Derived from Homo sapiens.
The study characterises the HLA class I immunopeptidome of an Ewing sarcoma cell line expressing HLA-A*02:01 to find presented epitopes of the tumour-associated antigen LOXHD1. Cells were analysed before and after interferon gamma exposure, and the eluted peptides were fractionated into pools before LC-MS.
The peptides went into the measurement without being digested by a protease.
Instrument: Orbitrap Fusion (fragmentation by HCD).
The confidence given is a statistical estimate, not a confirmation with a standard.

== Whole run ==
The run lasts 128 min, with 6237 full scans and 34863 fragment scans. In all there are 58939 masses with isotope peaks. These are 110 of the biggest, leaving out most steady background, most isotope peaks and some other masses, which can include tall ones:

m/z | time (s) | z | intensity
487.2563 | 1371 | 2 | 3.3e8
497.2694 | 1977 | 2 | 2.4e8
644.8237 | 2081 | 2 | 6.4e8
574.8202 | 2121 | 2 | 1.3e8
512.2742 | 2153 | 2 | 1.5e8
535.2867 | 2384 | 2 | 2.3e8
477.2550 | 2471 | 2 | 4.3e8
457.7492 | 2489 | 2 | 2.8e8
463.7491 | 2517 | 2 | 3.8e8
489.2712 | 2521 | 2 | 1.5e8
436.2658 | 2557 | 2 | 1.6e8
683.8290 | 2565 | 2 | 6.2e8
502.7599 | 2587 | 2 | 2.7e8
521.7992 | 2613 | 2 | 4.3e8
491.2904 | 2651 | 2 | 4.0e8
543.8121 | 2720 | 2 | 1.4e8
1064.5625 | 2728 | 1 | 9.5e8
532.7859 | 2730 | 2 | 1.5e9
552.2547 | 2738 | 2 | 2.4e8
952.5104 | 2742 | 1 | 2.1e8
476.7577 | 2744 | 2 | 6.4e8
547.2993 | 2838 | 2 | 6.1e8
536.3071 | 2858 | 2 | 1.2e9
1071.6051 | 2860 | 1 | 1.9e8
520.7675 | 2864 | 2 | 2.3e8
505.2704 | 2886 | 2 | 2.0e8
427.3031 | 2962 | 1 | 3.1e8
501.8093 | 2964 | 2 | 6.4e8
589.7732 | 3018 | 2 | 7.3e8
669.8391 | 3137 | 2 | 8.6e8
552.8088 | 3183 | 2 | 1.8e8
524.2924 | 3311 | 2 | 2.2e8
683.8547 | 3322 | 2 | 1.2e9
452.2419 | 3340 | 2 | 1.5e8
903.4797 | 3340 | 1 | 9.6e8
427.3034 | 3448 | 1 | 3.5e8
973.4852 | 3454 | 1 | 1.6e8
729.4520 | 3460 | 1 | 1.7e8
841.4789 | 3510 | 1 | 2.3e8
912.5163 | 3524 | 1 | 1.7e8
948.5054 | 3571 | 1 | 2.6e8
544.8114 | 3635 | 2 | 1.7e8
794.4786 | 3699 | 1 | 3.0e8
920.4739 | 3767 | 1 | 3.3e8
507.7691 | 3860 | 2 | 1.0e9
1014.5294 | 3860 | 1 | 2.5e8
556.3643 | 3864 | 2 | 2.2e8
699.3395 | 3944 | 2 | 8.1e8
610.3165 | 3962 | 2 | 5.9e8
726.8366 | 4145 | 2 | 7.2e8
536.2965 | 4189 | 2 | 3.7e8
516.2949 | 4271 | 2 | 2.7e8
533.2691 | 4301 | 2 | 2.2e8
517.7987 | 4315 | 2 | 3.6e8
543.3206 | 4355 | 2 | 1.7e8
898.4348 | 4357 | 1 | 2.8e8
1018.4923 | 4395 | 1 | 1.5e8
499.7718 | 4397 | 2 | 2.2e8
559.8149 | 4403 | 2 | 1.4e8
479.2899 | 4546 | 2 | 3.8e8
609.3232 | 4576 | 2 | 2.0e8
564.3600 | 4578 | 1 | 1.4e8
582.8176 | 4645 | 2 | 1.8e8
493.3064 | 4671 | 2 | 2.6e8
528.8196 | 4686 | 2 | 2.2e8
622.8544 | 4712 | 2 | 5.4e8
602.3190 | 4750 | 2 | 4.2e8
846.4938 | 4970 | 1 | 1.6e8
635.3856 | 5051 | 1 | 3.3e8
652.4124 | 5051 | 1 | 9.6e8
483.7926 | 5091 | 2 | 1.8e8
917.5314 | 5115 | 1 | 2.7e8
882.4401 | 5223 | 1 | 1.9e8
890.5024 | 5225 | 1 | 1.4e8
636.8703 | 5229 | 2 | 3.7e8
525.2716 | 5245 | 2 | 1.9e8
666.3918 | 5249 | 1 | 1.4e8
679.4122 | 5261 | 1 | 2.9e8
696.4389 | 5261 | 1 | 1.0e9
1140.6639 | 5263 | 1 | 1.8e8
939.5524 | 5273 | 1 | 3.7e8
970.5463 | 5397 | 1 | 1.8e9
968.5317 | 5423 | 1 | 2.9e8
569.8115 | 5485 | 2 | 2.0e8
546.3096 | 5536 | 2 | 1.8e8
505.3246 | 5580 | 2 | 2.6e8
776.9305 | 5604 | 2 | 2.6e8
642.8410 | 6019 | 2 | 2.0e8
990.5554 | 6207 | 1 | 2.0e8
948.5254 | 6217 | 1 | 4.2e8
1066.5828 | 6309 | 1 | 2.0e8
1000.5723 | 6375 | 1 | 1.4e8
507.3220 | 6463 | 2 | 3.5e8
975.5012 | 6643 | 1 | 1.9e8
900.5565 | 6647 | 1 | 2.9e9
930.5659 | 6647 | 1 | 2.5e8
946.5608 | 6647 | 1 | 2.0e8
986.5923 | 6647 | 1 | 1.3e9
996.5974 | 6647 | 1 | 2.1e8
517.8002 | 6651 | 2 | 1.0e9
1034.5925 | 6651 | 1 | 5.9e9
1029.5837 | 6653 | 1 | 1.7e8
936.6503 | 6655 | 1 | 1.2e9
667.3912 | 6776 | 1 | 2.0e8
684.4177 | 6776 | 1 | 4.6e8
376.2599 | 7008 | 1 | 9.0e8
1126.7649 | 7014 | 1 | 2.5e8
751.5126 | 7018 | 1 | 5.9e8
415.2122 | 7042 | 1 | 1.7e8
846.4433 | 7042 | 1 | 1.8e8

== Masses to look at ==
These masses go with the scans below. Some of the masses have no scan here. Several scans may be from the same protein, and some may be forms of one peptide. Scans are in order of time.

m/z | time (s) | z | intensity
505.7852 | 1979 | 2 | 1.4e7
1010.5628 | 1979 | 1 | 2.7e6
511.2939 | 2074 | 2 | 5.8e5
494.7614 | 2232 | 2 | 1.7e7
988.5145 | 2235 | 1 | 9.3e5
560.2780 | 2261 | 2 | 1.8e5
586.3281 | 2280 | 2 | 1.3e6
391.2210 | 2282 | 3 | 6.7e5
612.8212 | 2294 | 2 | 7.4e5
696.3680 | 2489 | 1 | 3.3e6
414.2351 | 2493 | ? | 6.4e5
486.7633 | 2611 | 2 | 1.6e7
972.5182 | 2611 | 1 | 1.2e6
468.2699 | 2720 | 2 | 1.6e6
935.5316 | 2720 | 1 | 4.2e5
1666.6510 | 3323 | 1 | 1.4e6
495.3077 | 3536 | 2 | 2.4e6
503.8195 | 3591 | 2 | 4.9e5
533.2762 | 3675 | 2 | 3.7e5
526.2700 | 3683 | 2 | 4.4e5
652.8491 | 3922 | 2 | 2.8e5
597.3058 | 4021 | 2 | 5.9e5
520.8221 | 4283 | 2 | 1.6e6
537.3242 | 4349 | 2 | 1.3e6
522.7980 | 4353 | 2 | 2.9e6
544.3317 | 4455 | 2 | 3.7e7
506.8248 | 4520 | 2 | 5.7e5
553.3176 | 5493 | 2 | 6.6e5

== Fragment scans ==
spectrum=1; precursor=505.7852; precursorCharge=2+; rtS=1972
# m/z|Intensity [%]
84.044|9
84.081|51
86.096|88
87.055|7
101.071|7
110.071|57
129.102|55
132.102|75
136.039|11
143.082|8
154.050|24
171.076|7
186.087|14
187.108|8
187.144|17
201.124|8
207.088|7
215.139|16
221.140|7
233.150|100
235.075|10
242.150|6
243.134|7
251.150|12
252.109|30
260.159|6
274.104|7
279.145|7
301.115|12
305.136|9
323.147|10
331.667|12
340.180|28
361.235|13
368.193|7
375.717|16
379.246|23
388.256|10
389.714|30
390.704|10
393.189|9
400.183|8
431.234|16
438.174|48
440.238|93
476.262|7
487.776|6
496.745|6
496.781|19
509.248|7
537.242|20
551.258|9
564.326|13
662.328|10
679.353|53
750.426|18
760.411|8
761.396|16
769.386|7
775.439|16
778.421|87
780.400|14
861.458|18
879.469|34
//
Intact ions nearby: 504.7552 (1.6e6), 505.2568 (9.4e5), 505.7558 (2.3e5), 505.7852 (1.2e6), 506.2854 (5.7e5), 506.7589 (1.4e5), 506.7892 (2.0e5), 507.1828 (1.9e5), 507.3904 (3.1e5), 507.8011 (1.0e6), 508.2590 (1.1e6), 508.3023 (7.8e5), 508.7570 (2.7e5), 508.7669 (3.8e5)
Best match: KIHNADVTL
Chance of being right: 99%
Source protein: Developmentally-regulated GTP-binding protein 1 (DRG1, Q9Y295)
Labelled peaks:
84.081	Imm-K-NH3
86.096	Imm-L/I
87.055	Imm-N
110.071	Imm-H
132.102	y1
186.087	internal NA
201.124	internal VT
215.139	y2-H2O
233.150	y2
251.150	internal IH
252.109	internal HN
301.115	internal NAD
323.147	internal HNA
331.667	b6-NH3²⁺
340.180	b6²⁺
361.235	b3-H2O
379.246	b3
389.714	b7²⁺
400.183	internal NADV
431.234	b8-H2O²⁺
438.174	internal HNAD
440.238	b8²⁺
476.262	b4-NH3
496.781	precursor-H2O²⁺
564.326	b5
662.328	b6-NH3
679.353	b6
750.426	a7
760.411	b7-H2O
761.396	b7-NH3
769.386	y7
778.421	b7
861.458	b8-H2O
879.469	b8

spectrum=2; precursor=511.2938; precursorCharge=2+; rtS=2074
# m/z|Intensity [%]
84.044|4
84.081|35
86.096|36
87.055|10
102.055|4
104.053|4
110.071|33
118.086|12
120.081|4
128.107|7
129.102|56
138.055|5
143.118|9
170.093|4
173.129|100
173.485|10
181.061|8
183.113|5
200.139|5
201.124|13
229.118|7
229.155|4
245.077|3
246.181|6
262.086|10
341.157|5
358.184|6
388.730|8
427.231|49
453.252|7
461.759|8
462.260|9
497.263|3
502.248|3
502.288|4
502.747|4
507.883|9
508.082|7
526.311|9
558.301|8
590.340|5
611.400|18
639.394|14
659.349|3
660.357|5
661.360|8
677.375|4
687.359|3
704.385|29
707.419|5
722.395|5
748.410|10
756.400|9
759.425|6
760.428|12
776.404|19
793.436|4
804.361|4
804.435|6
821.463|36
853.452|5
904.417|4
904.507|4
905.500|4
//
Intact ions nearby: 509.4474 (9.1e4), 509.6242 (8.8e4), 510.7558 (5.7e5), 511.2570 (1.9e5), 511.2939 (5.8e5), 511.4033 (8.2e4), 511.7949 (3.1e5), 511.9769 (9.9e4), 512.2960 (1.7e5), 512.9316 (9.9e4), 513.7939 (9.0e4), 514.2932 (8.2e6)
Best match: SINSRFAKV
Chance of being right: 99%
Source protein: Exosome complex component CSL4 (EXOSC1, Q9Y3B2)
Labelled peaks:
84.081	Imm-K-NH3
86.096	Imm-L/I
87.055	Imm-N
118.086	y1
120.081	Imm-F
173.129	a2
183.113	b2-H2O
201.124	b2
229.155	y2-NH3
246.181	y2
358.184	internal NSR
502.288	precursor-H2O²⁺
558.301	b5
687.359	b6-H2O
707.419	y6
748.410	a7
776.404	b7
804.435	y7-NH3
821.463	y7
904.507	b8

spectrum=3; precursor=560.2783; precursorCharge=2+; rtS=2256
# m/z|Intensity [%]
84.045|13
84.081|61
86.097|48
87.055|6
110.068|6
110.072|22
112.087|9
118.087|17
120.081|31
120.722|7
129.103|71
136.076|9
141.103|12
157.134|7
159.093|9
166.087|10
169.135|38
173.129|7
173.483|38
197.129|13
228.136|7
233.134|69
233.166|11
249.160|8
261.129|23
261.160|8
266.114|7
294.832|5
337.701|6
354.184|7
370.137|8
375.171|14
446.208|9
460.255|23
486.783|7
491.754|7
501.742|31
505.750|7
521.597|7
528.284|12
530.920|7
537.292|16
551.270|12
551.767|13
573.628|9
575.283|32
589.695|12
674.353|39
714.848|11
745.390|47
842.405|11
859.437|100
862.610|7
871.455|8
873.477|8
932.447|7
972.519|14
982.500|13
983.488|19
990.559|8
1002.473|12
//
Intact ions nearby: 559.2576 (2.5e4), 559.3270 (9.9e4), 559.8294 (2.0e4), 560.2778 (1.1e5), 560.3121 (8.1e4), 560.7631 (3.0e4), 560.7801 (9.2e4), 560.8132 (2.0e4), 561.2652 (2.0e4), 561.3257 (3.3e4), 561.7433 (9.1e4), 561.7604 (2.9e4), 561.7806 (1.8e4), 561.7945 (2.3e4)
Best match: M(ox)LNAVDRDAV
Chance of being right: 99%
Source protein: Proteasome subunit beta type-3 (PSMB3, P49720)
Labelled peaks:
86.097	Imm-L/I
87.055	Imm-N
112.087	Imm-R-NH3
118.087	y1
197.129	b2-CH4SO
228.136	internal LN
233.134	a2
261.129	b2
375.171	b3
446.208	b4
460.255	y4
501.742	b9²⁺
528.284	precursor-CH4SO²⁺
551.767	precursor-NH3²⁺
575.283	y5
674.353	y6
745.390	y7
842.405	y8-NH3
859.437	y8
972.519	y9
1002.473	b9

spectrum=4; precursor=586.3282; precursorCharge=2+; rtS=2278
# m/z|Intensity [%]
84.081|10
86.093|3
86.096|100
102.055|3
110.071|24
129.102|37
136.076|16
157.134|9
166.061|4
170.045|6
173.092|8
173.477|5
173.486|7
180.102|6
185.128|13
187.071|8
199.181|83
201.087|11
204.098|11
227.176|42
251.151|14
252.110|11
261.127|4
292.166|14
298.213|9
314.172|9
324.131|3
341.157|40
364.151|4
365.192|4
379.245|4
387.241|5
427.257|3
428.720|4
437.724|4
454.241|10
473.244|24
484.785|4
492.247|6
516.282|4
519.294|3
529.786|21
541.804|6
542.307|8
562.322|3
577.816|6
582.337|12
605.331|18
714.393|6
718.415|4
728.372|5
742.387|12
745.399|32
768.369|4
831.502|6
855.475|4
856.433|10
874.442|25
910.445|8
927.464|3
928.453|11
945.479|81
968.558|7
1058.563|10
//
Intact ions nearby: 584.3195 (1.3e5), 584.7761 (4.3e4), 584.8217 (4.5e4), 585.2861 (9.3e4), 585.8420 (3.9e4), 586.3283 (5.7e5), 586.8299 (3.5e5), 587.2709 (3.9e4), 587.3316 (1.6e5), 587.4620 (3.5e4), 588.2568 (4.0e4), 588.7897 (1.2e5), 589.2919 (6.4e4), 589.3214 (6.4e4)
Best match: ILAEYKIHNA
Chance of being right: 99%
Source protein: Developmentally-regulated GTP-binding protein 1 (DRG1, Q9Y295)
Labelled peaks:
84.081	Imm-K-NH3
86.096	Imm-L/I
102.055	Imm-E
110.071	Imm-H
136.076	Imm-Y
157.134	internal LA-CO
173.092	internal AE-CO
185.128	internal LA
187.071	y2-NH3
199.181	a2
201.087	internal AE
204.098	y2
227.176	b2
251.151	internal IH
252.110	internal HN
292.166	internal YK
298.213	b3
314.172	internal LAE
324.131	y3-NH3
341.157	y3
364.151	internal AEY
365.192	internal IHN
379.245	internal KIH
427.257	b4
428.720	y7-H2O²⁺
437.724	y7²⁺
454.241	y4
473.244	y8²⁺
484.785	b8²⁺
492.247	internal AEYK
529.786	y9²⁺
541.804	b9²⁺
542.307	internal YKIH
577.816	precursor-NH3²⁺
582.337	y5
718.415	b6
728.372	y6-NH3
745.399	y6
831.502	b7
856.433	y7-H2O
874.442	y7
927.464	y8-H2O
928.453	y8-NH3
945.479	y8
968.558	b8
1058.563	y9

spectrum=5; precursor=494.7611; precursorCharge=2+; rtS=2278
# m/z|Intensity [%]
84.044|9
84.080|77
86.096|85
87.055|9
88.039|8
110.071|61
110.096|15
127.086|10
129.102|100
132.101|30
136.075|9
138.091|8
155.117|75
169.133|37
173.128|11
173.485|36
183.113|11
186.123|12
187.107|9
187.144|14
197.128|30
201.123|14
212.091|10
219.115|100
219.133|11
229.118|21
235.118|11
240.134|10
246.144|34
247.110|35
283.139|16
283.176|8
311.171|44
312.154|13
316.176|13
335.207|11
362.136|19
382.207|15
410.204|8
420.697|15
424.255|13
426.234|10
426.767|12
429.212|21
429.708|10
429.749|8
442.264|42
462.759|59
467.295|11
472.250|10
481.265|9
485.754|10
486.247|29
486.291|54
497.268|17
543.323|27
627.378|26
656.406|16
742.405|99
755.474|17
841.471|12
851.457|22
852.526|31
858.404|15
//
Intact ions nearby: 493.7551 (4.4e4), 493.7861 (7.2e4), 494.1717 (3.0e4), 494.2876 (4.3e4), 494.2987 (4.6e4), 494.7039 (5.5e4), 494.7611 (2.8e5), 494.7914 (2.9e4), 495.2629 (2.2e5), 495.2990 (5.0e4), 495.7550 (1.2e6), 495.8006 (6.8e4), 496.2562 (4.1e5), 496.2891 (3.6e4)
Best match: M(ox)VDGKPVNL
Chance of being right: 99%
Source protein: Ras-related C3 botulinum toxin substrate 1 (RAC1, P63000) (or a close relative)
Labelled peaks:
84.080	Imm-K-NH3
86.096	Imm-L/I
87.055	Imm-N
88.039	Imm-D
132.101	y1
183.113	b2-CH4SO
219.115	a2
229.118	y2-NH3
246.144	y2
247.110	b2
283.176	internal GKP
311.171	internal PVN
362.136	b3
420.697	b8-NH3²⁺
424.255	y4-H2O
429.212	b8²⁺
442.264	y4
462.759	precursor-CH4SO²⁺
485.754	precursor-H2O²⁺
486.247	precursor-NH3²⁺
627.378	y6
742.405	y7
841.471	y8

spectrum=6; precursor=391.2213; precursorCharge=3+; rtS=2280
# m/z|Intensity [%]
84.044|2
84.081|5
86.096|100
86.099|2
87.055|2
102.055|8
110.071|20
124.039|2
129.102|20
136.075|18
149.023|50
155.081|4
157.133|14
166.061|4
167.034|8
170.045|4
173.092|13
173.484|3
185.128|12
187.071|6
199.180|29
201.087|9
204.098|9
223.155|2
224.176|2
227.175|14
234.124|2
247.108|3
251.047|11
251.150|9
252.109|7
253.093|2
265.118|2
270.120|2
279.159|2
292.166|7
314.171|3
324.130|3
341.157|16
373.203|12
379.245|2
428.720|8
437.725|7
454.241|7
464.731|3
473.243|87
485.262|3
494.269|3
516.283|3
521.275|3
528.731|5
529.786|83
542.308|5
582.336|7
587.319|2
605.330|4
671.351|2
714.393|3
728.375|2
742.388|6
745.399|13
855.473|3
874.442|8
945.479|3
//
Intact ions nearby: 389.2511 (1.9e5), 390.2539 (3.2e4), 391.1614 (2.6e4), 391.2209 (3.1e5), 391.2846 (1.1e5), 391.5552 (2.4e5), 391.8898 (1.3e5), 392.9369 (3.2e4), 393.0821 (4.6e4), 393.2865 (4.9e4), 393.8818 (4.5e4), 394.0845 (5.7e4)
Same neutral mass as scan 4, at another charge and at about the same time. Recurring here: that scan's y4, y5, y6, y7, y7²⁺, y8, y8²⁺ and y9²⁺.
Best match: ILAEYKIHNA
Chance of being right: 99%
Source protein: Developmentally-regulated GTP-binding protein 1 (DRG1, Q9Y295)
Labelled peaks:
84.044	Imm-E-H2O
84.081	Imm-K-NH3
86.096	Imm-L/I
87.055	Imm-N
102.055	Imm-E
110.071	Imm-H
136.075	Imm-Y
157.133	internal LA-CO
173.092	internal AE-CO
185.128	internal LA
187.071	y2-NH3
199.180	a2
201.087	internal AE
204.098	y2
223.155	internal IH-CO
227.175	b2
251.150	internal IH
252.109	internal HN
292.166	internal YK
314.171	internal LAE
324.130	y3-NH3
341.157	y3
373.203	y6²⁺
379.245	internal KIH
428.720	y7-H2O²⁺
437.725	y7²⁺
454.241	y4
464.731	y8-NH3²⁺
473.243	y8²⁺
521.275	y9-NH3²⁺
529.786	y9²⁺
542.308	internal YKIH
582.336	y5
728.375	y6-NH3
745.399	y6
874.442	y7
945.479	y8

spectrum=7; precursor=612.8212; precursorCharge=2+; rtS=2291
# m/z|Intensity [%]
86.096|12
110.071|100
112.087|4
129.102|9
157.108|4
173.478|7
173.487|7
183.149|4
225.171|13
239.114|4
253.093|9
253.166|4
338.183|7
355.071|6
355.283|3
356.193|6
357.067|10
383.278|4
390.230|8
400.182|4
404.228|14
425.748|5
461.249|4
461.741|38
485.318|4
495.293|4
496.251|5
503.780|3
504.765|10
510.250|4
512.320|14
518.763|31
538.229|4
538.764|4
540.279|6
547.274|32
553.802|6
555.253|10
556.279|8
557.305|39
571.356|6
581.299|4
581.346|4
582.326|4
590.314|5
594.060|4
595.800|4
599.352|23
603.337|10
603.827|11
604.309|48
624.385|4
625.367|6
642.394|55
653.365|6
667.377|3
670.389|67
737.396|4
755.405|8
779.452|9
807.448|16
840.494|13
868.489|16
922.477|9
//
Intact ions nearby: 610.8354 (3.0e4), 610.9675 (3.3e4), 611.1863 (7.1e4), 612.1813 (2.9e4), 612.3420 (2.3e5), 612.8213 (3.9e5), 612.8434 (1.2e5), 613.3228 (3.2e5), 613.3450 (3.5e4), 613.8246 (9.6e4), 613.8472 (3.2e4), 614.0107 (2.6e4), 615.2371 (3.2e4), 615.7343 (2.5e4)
Best match: RLIESAHDNGL
Chance of being right: 99%
Source protein: Cyclin-G1 (CCNG1, P51959)
Labelled peaks:
86.096	Imm-L/I
110.071	Imm-H
112.087	Imm-R-NH3
253.093	internal HD
253.166	b2-NH3
355.283	a3
383.278	b3
400.182	y4-H2O
404.228	b7²⁺
461.741	b8²⁺
495.293	b4-NH3
510.250	b9-NH3²⁺
512.320	b4
518.763	b9²⁺
538.229	y5-NH3
538.764	b10-NH3²⁺
547.274	b10²⁺
555.253	y5
571.356	a5
581.346	b5-H2O
582.326	b5-NH3
599.352	b5
604.309	precursor-NH3²⁺
642.394	a6
653.365	b6-NH3
670.389	b6
779.452	a7
807.448	b7
922.477	b8

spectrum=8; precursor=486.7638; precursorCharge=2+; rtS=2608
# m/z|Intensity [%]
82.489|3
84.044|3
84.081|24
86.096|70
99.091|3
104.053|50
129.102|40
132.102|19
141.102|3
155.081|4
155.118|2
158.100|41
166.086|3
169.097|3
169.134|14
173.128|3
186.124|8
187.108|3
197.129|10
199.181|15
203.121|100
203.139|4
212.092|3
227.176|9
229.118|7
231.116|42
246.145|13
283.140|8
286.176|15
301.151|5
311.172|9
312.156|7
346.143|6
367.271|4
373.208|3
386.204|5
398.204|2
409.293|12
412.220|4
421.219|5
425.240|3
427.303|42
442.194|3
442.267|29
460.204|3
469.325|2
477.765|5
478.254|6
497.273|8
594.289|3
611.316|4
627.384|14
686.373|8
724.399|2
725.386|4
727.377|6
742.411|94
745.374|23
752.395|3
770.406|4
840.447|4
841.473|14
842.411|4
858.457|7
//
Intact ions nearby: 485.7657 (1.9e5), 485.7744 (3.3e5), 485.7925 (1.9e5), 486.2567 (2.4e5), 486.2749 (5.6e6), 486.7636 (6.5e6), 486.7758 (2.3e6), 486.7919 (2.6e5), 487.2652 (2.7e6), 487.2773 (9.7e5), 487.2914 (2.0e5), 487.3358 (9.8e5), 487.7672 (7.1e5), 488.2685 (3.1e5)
Against scan 5, the neutral mass is about 15.99 Da lighter. Shared peaks include that scan's y1, y2, y4, y6, y7 and y8. Shifted by that mass, divided by the ion's charge: scan 5's b2 to 231.116, b3 to 346.143, b8²⁺ to 421.219.
Best match: MVDGKPVNL
Chance of being right: 99%
Source protein: Ras-related C3 botulinum toxin substrate 1 (RAC1, P63000) (or a close relative)
Labelled peaks:
84.081	Imm-K-NH3
86.096	Imm-L/I
104.053	Imm-M
132.102	y1
169.134	internal PV-CO
186.124	internal GK
197.129	internal PV
203.121	a2
229.118	y2-NH3
231.116	b2
246.145	y2
301.151	internal DGK
311.172	internal PVN
346.143	b3
398.204	internal DGKP
421.219	b8²⁺
425.240	y4-NH3
442.267	y4
478.254	precursor-NH3²⁺
627.384	y6
724.399	y7-H2O
725.386	y7-NH3
727.377	b7
742.411	y7
841.473	y8

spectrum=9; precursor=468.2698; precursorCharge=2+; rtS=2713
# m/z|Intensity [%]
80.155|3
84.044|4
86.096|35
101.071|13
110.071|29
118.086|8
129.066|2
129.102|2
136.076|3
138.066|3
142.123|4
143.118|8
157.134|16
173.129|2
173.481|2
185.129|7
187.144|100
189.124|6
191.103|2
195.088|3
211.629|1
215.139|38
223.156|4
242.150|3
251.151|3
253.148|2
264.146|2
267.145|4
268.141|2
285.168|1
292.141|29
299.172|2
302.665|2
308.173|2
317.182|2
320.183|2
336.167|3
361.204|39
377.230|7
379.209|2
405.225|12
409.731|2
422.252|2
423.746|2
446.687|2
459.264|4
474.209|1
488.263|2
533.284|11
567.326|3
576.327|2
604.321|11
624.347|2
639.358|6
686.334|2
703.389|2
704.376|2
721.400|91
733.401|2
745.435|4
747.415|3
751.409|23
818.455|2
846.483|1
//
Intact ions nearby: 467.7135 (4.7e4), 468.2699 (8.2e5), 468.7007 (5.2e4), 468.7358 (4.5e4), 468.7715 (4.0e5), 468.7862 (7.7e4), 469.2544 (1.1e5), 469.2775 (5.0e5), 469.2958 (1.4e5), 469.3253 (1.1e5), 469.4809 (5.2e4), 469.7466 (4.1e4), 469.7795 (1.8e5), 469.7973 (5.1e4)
Best match: TLPGHIQAV
Chance of being right: 99%
Source protein: AP-3 complex subunit delta-1 (AP3D1, O14617)
Labelled peaks:
84.044	Imm-Q-NH3
86.096	Imm-L/I
101.071	Imm-Q
110.071	Imm-H
118.086	y1
187.144	a2
189.124	y2
195.088	internal GH
215.139	b2
223.156	internal HI-CO
242.150	internal IQ
251.151	internal HI
292.141	internal PGH
299.172	y3-H2O
308.173	internal GHI
317.182	y3
361.204	y7²⁺
379.209	internal HIQ
405.225	internal LPGH
409.731	b8²⁺
459.264	precursor-H2O²⁺
488.263	b5-H2O
533.284	internal PGHIQ
567.326	y5
604.321	internal PGHIQA
624.347	y6
704.376	y7-NH3
721.400	y7
747.415	b7
818.455	b8

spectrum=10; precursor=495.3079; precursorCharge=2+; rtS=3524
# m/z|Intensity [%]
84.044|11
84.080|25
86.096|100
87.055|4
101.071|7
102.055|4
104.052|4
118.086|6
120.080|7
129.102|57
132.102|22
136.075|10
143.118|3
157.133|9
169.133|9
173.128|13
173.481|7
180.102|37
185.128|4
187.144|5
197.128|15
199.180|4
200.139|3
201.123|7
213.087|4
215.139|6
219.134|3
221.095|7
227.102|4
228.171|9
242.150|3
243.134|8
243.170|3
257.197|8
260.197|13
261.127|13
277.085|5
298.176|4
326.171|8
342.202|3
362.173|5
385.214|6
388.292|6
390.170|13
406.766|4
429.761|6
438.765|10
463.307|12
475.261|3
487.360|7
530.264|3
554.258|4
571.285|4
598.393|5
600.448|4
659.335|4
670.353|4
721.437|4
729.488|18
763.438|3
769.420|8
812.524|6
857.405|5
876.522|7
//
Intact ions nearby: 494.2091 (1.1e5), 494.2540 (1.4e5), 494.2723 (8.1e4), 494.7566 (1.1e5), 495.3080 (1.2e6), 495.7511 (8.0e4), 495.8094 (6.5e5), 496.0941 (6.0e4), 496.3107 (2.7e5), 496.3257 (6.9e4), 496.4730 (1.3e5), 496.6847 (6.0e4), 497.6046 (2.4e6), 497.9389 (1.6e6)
Best match: LM(ox)EIVKKL
Chance of being right: 99%
Source protein: AP-3 complex subunit delta-1 (AP3D1, O14617)
Labelled peaks:
84.044	Imm-E-H2O
84.080	Imm-K-NH3
86.096	Imm-L/I
102.055	Imm-E
104.052	Imm-M
132.102	y1
197.128	b2-CH4SO
243.170	y2-NH3
260.197	y2
261.127	b2
326.171	b3-CH4SO
342.202	internal EIV
362.173	a3
388.292	y3
390.170	b3
406.766	y7-CH4SO²⁺
429.761	b7²⁺
438.765	y7²⁺
463.307	precursor-CH4SO²⁺
487.360	y4
600.448	y5
729.488	y6
812.524	y7-CH4SO
876.522	y7

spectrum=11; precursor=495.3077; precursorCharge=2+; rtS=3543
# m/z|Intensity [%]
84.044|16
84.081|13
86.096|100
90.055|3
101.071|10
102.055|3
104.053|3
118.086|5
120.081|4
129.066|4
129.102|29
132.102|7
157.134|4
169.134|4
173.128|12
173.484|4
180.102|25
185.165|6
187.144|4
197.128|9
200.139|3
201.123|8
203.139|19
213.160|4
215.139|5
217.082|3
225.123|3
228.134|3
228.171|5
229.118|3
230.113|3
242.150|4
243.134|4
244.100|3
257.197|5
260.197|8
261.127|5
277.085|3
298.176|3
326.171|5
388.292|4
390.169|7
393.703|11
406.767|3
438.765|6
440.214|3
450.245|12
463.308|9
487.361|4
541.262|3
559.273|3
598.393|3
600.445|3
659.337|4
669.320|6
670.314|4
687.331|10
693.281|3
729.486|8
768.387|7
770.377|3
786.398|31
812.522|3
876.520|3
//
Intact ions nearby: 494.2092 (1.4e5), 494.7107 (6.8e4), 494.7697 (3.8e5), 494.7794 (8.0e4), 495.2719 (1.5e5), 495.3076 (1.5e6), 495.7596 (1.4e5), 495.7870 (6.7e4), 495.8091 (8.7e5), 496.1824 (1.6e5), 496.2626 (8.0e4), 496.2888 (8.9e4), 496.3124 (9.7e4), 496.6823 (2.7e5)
Same precursor as scan 10 and at about the same time. The peaks in common include that scan's y1, y2, y3, y4, y5, y6, y7 and y7²⁺.
Best match: LM(ox)EIVKKL
Chance of being right: 99%
Source protein: AP-3 complex subunit delta-1 (AP3D1, O14617)
Labelled peaks:
84.044	Imm-E-H2O
84.081	Imm-K-NH3
86.096	Imm-L/I
102.055	Imm-E
104.053	Imm-M
132.102	y1
197.128	b2-CH4SO
260.197	y2
261.127	b2
326.171	b3-CH4SO
388.292	y3
390.169	b3
406.767	y7-CH4SO²⁺
438.765	y7²⁺
463.308	precursor-CH4SO²⁺
487.361	y4
600.445	y5
729.486	y6
812.522	y7-CH4SO
876.520	y7

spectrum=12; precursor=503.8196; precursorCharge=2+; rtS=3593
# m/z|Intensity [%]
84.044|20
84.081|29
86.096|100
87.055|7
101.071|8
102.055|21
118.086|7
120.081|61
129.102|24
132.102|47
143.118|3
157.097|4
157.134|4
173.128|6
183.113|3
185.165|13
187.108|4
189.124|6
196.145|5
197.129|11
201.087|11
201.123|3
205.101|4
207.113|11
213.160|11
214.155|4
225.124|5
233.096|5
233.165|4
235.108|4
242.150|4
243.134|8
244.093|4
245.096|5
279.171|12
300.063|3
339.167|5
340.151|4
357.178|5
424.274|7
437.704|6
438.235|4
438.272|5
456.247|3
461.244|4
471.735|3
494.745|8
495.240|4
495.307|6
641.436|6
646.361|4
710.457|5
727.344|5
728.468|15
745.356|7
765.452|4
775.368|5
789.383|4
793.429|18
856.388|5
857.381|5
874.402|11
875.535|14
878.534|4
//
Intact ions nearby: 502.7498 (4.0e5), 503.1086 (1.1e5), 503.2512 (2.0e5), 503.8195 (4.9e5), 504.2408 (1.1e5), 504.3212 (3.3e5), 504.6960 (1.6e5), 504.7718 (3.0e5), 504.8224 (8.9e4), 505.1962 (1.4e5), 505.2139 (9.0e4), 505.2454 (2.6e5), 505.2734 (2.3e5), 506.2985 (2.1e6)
Best match: KLKGTLSFI
Chance of being right: 99%
Source protein: AP-3 complex subunit delta-1 (AP3D1, O14617)
Labelled peaks:
84.081	Imm-K-NH3
86.096	Imm-L/I
120.081	Imm-F
132.102	y1
173.128	internal LS-CO
183.113	internal LS-H2O
201.123	internal LS
207.113	internal SF-CO
214.155	b4²⁺
235.108	internal SF
279.171	y2
438.272	b8²⁺
495.307	precursor-NH3²⁺
641.436	b6
710.457	b7-H2O
728.468	b7
765.452	y7
875.535	b8
878.534	y8

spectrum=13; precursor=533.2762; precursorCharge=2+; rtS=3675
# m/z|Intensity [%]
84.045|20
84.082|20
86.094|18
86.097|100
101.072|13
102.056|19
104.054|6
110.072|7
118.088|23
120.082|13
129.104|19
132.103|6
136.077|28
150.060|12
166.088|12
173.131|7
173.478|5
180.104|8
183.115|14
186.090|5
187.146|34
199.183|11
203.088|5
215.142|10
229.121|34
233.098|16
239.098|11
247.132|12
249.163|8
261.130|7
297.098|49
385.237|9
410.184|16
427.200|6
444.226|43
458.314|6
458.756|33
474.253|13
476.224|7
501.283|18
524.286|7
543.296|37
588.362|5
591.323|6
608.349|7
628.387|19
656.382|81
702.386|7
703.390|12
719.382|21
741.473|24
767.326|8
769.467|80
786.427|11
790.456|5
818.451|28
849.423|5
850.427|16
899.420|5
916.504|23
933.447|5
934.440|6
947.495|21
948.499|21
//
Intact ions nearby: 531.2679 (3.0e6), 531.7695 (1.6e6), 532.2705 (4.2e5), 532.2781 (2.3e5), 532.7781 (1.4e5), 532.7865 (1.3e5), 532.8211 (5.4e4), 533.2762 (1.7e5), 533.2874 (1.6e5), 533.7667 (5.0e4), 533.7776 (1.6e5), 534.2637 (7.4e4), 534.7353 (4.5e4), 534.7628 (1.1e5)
Best match: RTADVIIM(ox)M
Chance of being right: 99%
Source protein: Developmentally-regulated GTP-binding protein 2 (DRG2, P55039)
Labelled peaks:
86.097	Imm-L/I
104.054	Imm-M
150.060	y1
233.098	y2-CH4SO
261.130	internal IM(ox)
297.098	y2
385.237	b7²⁺
410.184	y3
427.200	b4-NH3
444.226	b4
458.756	b8²⁺
501.283	precursor-CH4SO²⁺
543.296	b5
628.387	a6
656.382	b6
741.473	a7
769.467	b7
916.504	b8

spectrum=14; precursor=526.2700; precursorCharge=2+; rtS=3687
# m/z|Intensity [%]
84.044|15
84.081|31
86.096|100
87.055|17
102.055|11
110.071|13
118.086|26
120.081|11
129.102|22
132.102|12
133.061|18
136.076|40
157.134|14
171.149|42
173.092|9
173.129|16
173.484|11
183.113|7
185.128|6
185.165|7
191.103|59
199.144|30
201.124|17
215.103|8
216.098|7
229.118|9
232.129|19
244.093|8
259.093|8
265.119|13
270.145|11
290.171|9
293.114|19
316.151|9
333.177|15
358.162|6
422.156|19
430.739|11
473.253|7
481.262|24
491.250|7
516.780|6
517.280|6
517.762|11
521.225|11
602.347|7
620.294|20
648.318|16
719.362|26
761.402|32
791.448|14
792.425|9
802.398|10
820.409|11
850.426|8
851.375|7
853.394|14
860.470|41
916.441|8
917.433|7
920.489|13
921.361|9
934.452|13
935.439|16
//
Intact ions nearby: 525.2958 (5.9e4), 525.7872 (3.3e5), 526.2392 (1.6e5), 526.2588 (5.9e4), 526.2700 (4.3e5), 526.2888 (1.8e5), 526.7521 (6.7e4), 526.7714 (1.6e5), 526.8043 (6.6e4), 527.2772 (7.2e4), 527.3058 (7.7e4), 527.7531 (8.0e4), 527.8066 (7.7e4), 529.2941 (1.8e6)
Best match: VVYEEVTNV
Chance of being right: 99%
Source protein: Dipeptidyl peptidase 9 (DPP9, Q86TI2)
Labelled peaks:
84.044	Imm-E-H2O
87.055	Imm-N
102.055	Imm-E
118.086	y1
136.076	Imm-Y
171.149	a2
199.144	b2
215.103	y2-NH3
232.129	y2
316.151	y3-NH3
333.177	y3
358.162	internal EEV
422.156	internal YEE
491.250	b4
521.225	internal VYEE
620.294	b5
719.362	b6
802.398	b7-H2O
820.409	b7
853.394	y7
916.441	b8-H2O
917.433	b8-NH3
934.452	b8
935.439	y8-NH3

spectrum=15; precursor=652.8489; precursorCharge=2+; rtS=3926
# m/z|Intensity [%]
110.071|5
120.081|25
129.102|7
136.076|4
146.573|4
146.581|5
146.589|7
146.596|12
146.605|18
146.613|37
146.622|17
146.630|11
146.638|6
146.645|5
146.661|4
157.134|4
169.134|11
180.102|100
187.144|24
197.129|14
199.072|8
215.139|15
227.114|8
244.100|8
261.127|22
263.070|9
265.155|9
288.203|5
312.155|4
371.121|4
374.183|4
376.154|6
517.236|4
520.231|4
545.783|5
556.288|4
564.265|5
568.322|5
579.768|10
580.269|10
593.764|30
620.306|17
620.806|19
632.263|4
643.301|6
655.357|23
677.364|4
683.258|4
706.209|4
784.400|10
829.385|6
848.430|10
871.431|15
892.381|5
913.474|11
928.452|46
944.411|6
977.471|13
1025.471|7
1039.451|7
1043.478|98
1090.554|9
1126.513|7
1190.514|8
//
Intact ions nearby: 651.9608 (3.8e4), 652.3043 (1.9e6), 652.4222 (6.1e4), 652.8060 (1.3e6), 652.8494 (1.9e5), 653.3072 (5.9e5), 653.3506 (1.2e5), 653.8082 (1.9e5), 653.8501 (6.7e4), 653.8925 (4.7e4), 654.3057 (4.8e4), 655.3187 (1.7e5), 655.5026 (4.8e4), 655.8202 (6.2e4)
Best match: TLIENGEM(ox)IRI
Chance of being right: 90%
Source protein: Nucleoporin-62 C-terminal-like protein (NUP62CL, Q9H1M0)
Labelled peaks:
187.144	a2
197.129	b2-H2O
215.139	b2
288.203	y2
545.783	y9²⁺
677.364	y5
848.430	y7
913.474	y8-CH4SO
977.471	y8
1090.554	y9

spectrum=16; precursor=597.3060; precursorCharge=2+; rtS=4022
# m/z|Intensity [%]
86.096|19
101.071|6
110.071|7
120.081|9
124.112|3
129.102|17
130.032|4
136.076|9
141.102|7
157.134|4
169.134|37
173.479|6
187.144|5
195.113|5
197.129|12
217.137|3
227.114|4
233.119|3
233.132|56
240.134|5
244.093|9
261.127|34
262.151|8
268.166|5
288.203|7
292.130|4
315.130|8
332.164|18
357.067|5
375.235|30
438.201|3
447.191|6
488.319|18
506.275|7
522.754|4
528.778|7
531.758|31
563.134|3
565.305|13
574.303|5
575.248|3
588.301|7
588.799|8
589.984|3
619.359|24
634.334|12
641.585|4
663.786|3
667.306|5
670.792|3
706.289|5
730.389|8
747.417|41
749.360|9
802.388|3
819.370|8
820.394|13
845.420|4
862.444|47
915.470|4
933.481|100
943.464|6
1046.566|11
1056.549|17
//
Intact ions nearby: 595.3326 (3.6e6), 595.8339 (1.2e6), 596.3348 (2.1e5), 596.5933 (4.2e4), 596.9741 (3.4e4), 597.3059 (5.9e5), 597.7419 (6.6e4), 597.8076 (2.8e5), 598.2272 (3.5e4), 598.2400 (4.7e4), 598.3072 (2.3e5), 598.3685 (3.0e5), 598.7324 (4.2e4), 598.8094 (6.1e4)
Best match: M(ox)LADQMISRI
Chance of being right: 99%
Source protein: Casein kinase I isoform alpha-like (CSNK1A1L, Q8N752) (or a close relative)
Labelled peaks:
86.096	Imm-L/I
101.071	Imm-Q
197.129	b2-CH4SO
233.132	a2
244.093	internal DQ
261.127	b2
268.166	b3-CH4SO
288.203	y2
315.130	internal ADQ
332.164	b3
375.235	y3
447.191	b4
488.319	y4
522.754	b9-H2O²⁺
531.758	b9²⁺
565.305	precursor-CH4SO²⁺
575.248	b5
588.301	precursor-H2O²⁺
588.799	precursor-H2O²⁺ 13C
619.359	y5
706.289	b6
730.389	y6-NH3
747.417	y6
819.370	b7
845.420	y7-NH3
862.444	y7
915.470	y8-H2O
933.481	y8
1046.566	y9

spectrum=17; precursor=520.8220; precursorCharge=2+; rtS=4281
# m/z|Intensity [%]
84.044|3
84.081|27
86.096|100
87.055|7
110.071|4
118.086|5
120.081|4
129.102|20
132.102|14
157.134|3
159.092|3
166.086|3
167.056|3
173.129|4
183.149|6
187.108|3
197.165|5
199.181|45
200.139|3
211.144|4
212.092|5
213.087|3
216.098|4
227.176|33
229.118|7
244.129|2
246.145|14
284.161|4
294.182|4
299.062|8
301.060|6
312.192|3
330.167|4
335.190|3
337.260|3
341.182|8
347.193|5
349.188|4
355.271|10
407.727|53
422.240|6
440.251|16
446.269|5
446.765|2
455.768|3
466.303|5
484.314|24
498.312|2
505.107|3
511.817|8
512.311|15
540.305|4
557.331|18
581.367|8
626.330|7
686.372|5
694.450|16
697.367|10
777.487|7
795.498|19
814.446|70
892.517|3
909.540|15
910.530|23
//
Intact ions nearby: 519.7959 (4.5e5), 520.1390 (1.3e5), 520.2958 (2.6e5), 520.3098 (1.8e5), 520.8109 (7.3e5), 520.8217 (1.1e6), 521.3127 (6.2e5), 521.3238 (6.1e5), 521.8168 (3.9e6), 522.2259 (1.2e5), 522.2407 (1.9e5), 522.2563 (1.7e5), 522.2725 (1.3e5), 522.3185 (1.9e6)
Best match: KLIEPLTNL
Chance of being right: 99%
Source protein: AP-3 complex subunit delta-1 (AP3D1, O14617)
Labelled peaks:
84.044	Imm-E-H2O
84.081	Imm-K-NH3
86.096	Imm-L/I
87.055	Imm-N
132.102	y1
183.149	internal PL-CO
199.181	internal LI-CO
211.144	internal PL
216.098	internal TN
227.176	internal LI
229.118	y2-NH3
246.145	y2
294.182	internal PLT-H2O
312.192	internal PLT
330.167	y3-NH3
337.260	b3-H2O
347.193	y3
355.271	b3
446.269	b8-H2O²⁺
446.765	b8-NH3²⁺
466.303	b4-H2O
484.314	b4
511.817	precursor-H2O²⁺
512.311	precursor-NH3²⁺
540.305	y5-NH3
557.331	y5
581.367	b5
686.372	y6
694.450	b6
777.487	b7-H2O
795.498	b7
892.517	b8-NH3
909.540	b8

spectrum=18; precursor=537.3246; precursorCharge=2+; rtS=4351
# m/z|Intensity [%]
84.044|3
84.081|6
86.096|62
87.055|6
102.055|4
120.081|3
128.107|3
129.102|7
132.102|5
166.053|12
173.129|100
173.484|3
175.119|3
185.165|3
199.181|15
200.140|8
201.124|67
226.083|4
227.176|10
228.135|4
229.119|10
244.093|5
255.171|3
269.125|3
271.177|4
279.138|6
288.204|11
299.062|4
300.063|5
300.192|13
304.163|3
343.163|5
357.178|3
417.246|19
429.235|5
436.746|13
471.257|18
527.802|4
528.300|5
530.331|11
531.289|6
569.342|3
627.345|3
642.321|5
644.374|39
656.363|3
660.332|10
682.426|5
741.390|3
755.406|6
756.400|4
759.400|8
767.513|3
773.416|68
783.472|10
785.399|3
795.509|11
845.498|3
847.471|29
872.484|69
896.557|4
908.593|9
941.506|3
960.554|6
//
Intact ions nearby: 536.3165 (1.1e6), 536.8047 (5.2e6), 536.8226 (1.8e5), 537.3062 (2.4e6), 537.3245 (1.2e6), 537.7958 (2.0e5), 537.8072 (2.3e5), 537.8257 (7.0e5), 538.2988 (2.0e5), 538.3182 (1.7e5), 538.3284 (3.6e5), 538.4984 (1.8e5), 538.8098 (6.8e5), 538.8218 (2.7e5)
Best match: ILADRILLM(ox)
Chance of being right: 98%
Source protein: Protein transport protein Sec23A (SEC23A, Q15436) (or a close relative)
Labelled peaks:
86.096	Imm-L/I
102.055	y1-CH4SO
166.053	y1
199.181	a2
227.176	b2
279.138	y2
569.342	b5
682.426	b6
759.400	y6-NH3
767.513	a7
783.472	y7-CH4SO
795.509	b7
847.471	y7
896.557	y8-CH4SO
908.593	b8
960.554	y8
Likely co-fragmented peptide: SLVENIERL, 2+, precursor 536.80. Ions: y1 132.102, b2 201.124, y2 288.204, b3 300.192, y3 417.246, b4 429.235, y4 530.331, y5 644.374, b6 656.363, y6 773.416, b7 785.399, y7 872.484, b8 941.506

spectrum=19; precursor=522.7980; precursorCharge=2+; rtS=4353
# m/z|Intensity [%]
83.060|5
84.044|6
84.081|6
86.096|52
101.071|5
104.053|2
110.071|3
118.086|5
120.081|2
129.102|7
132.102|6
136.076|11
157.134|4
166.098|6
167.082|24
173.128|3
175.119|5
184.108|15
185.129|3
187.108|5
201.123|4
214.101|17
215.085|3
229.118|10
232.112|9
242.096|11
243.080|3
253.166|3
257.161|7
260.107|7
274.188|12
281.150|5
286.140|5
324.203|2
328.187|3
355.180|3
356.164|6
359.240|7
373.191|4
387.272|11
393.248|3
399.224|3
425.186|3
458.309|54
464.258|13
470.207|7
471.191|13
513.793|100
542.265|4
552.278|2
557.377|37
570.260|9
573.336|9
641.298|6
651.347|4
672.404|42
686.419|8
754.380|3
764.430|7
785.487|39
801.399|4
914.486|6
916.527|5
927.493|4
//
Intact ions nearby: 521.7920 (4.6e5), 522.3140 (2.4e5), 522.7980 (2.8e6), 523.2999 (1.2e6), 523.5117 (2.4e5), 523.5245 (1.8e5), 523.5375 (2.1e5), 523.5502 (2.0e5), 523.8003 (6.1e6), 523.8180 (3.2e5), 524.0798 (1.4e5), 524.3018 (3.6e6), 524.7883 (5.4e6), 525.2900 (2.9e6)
Best match: QMLDVAIRV
Chance of being right: 99%
Source protein: AP-3 complex subunit delta-1 (AP3D1, O14617)
Labelled peaks:
84.044	Imm-Q-NH3
86.096	Imm-L/I
101.071	a1
104.053	Imm-M
118.086	y1
157.134	internal AI-CO
185.129	internal AI
201.123	internal LD-CO
229.118	internal LD
232.112	a2
242.096	b2-H2O
243.080	b2-NH3
257.161	y2-NH3
260.107	b2
274.188	y2
286.140	internal DVA
328.187	internal LDV
355.180	b3-H2O
356.164	b3-NH3
373.191	b3
387.272	y3
393.248	y7²⁺
399.224	internal LDVA
458.309	y4
464.258	b8²⁺
470.207	b4-H2O
471.191	b4-NH3
513.793	precursor-H2O²⁺
557.377	y5
570.260	b5-NH3
641.298	b6-NH3
672.404	y6
754.380	b7-NH3
785.487	y7
916.527	y8

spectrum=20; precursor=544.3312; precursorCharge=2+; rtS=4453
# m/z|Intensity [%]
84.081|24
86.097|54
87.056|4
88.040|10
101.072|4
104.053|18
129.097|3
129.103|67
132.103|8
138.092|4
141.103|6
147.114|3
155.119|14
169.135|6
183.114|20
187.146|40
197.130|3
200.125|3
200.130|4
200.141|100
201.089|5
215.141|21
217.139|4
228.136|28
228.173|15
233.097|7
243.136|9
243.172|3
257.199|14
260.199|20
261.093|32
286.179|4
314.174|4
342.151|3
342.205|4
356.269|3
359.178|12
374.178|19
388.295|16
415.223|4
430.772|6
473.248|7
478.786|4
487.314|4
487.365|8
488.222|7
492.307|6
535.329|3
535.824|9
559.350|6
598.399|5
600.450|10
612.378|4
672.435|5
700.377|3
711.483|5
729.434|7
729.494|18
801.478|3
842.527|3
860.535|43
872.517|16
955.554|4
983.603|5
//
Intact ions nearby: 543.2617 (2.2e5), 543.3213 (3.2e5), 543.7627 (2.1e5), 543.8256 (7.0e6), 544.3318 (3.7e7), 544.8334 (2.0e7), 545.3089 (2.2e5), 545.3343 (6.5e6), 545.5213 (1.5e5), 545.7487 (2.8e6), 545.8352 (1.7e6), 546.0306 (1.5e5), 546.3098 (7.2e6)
Relative to scan 10, the neutral mass is about 98.05 Da heavier. Shared peaks include scan 10's y1, y2, y3, y4, y5 and y6. Shifted by that mass, divided by the ion's charge: that scan's b2 to 359.178 (b3 here), b3 to 488.222 (b4 here), b7²⁺ to 478.786 (b8²⁺ here).
Best match: NLMEIVKKL
Chance of being right: 99%
Source protein: AP-3 complex subunit delta-1 (AP3D1, O14617)
Labelled peaks:
84.081	Imm-K-NH3
86.097	Imm-L/I
87.056	a1
104.053	Imm-M
132.103	y1
200.141	a2
228.136	b2
228.173	internal VK
233.097	internal ME-CO
243.136	internal EI
243.172	y2-NH3
257.199	internal KK
260.199	y2
261.093	internal ME
342.151	b3-NH3
342.205	internal EIV
356.269	internal VKK
359.178	b3
374.178	internal LME
388.295	y3
430.772	y7²⁺
473.248	internal MEIV
478.786	b8²⁺
487.314	y8²⁺
487.365	y4
488.222	b4
535.329	precursor-H2O²⁺
535.824	precursor-NH3²⁺
600.450	y5
700.377	b6
711.483	y6-H2O
729.494	y6
842.527	y7-H2O
860.535	y7
Likely co-fragmented peptide: TLAEIAKVEL, 2+, precursor 543.82. Ions: b2 215.141, b3 286.179, b4 415.223, y5 559.350, y6 672.435, y7 801.478, y8 872.517, b9 955.554

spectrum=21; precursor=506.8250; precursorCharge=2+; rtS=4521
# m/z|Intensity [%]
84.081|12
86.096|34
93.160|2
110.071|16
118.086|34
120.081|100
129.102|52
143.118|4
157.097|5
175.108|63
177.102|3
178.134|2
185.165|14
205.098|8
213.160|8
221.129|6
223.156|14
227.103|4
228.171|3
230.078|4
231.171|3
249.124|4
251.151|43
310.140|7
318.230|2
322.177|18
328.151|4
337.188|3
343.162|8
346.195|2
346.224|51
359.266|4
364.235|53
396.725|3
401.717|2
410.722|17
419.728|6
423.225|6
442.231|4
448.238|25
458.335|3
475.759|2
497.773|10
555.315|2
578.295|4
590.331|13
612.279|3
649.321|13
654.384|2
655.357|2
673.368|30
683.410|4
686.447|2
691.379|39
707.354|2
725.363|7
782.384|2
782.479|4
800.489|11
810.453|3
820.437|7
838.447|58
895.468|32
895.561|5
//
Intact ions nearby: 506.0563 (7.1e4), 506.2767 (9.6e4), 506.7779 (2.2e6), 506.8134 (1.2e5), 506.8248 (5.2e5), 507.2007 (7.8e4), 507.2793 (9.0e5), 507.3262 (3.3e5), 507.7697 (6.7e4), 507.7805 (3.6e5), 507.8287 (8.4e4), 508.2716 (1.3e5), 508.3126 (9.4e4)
Best match: VLNDIVKIV
Chance of being right: 90%
Source protein: SCAN domain-containing protein 3 (SCAND3, Q6R2W3)
Labelled peaks:
84.081	Imm-K-NH3
86.096	Imm-L/I
118.086	y1
185.165	a2
213.160	b2
231.171	y2
359.266	y3
442.231	b4
458.335	y4
555.315	b5
654.384	b6
686.447	y6
782.479	b7
800.489	y7
895.561	b8
Likely co-fragmented peptide: HLIPETFGV, 2+, precursor 506.78. Ions: y2 175.108, b2 251.151, y3 322.177, b3 364.235, y4 423.225, b5 590.331, y6 649.321, b6 691.379, b7 838.447, b8 895.468

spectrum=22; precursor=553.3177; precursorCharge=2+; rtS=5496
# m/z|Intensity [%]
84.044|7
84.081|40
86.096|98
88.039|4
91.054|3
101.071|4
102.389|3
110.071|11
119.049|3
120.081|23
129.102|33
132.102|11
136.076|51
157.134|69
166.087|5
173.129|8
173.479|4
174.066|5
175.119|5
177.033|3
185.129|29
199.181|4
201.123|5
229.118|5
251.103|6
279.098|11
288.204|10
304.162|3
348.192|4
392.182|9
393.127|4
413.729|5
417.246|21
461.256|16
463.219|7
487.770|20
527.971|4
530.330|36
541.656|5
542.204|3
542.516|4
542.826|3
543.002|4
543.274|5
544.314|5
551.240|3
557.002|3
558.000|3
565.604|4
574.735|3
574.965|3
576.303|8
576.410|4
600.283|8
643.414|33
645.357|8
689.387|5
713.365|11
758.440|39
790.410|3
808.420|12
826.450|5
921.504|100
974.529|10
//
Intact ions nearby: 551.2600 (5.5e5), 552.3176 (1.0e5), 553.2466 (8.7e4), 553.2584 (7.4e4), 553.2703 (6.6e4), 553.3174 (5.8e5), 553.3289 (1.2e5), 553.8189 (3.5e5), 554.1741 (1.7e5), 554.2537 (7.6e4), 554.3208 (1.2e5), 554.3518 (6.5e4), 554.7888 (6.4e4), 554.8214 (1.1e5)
Best match: AIYDLIERI
Chance of being right: 99%
Source protein: Arf-GAP with GTPase, ANK repeat and PH domain-containing protein 3 (AGAP3, Q96P47)
Labelled peaks:
84.044	Imm-E-H2O
86.096	Imm-L/I
88.039	Imm-D
132.102	y1
136.076	Imm-Y
157.134	a2
185.129	b2
201.123	internal DL-CO
229.118	internal DL
251.103	internal YD-CO
279.098	internal YD
288.204	y2
348.192	b3
392.182	internal IYD
417.246	y3
461.256	y7²⁺
463.219	b4
487.770	b8²⁺
530.330	y4
544.314	precursor-H2O²⁺
576.303	b5
643.414	y5
689.387	b6
758.440	y6
921.504	y7
974.529	b8

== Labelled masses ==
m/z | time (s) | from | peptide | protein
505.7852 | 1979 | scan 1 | KIHNADVTL | DRG1
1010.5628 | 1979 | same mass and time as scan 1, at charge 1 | KIHNADVTL | DRG1
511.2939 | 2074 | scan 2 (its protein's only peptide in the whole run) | SINSRFAKV | EXOSC1 (rests on one peptide)
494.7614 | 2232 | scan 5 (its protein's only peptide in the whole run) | M(ox)VDGKPVNL | RAC1 (or a close relative) (rests on one peptide)
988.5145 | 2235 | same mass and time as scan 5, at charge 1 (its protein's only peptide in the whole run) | M(ox)VDGKPVNL | RAC1 (or a close relative) (rests on one peptide)
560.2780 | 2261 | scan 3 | M(ox)LNAVDRDAV | PSMB3
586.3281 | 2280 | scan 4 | ILAEYKIHNA | DRG1
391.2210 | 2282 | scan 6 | ILAEYKIHNA | DRG1
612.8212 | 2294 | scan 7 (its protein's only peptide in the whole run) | RLIESAHDNGL | CCNG1 (rests on one peptide)
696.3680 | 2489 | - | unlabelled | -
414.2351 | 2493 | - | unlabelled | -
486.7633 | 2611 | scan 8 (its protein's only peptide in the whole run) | MVDGKPVNL | RAC1 (or a close relative) (rests on one peptide)
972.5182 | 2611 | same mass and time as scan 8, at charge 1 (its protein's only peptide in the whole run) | MVDGKPVNL | RAC1 (or a close relative) (rests on one peptide)
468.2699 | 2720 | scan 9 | TLPGHIQAV | AP3D1
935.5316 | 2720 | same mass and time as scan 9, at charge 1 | TLPGHIQAV | AP3D1
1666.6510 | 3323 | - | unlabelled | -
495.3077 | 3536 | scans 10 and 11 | LM(ox)EIVKKL | AP3D1
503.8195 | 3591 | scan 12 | KLKGTLSFI | AP3D1
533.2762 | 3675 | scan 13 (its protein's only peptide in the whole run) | RTADVIIM(ox)M | DRG2 (rests on one peptide)
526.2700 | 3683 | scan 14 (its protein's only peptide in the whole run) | VVYEEVTNV | DPP9 (rests on one peptide)
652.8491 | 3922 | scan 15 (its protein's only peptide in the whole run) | TLIENGEM(ox)IRI | NUP62CL (rests on one peptide)
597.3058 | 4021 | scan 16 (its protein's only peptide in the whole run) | M(ox)LADQMISRI | CSNK1A1L (or a close relative) (rests on one peptide)
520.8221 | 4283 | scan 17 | KLIEPLTNL | AP3D1
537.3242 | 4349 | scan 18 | ILADRILLM(ox) | SEC23A (or a close relative)
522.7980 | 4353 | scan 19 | QMLDVAIRV | AP3D1
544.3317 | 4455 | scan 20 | NLMEIVKKL | AP3D1
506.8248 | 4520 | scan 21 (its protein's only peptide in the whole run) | VLNDIVKIV | SCAND3 (rests on one peptide)
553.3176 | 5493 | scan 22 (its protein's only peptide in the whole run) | AIYDLIERI | AGAP3 (rests on one peptide)

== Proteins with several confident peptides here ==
- Scans 1, 4 and 6: 2 peptides of Developmentally-regulated GTP-binding protein 1 (DRG1, Q9Y295). These scans cover residues 208-221 of its 367 residues.
- Scans 9, 10, 11, 12, 17, 19 and 20: 6 peptides of AP-3 complex subunit delta-1 (AP3D1, O14617). These scans cover residues 258-266, 372-380, 440-448, 513-521 and 1016-1024 of its 1153 residues.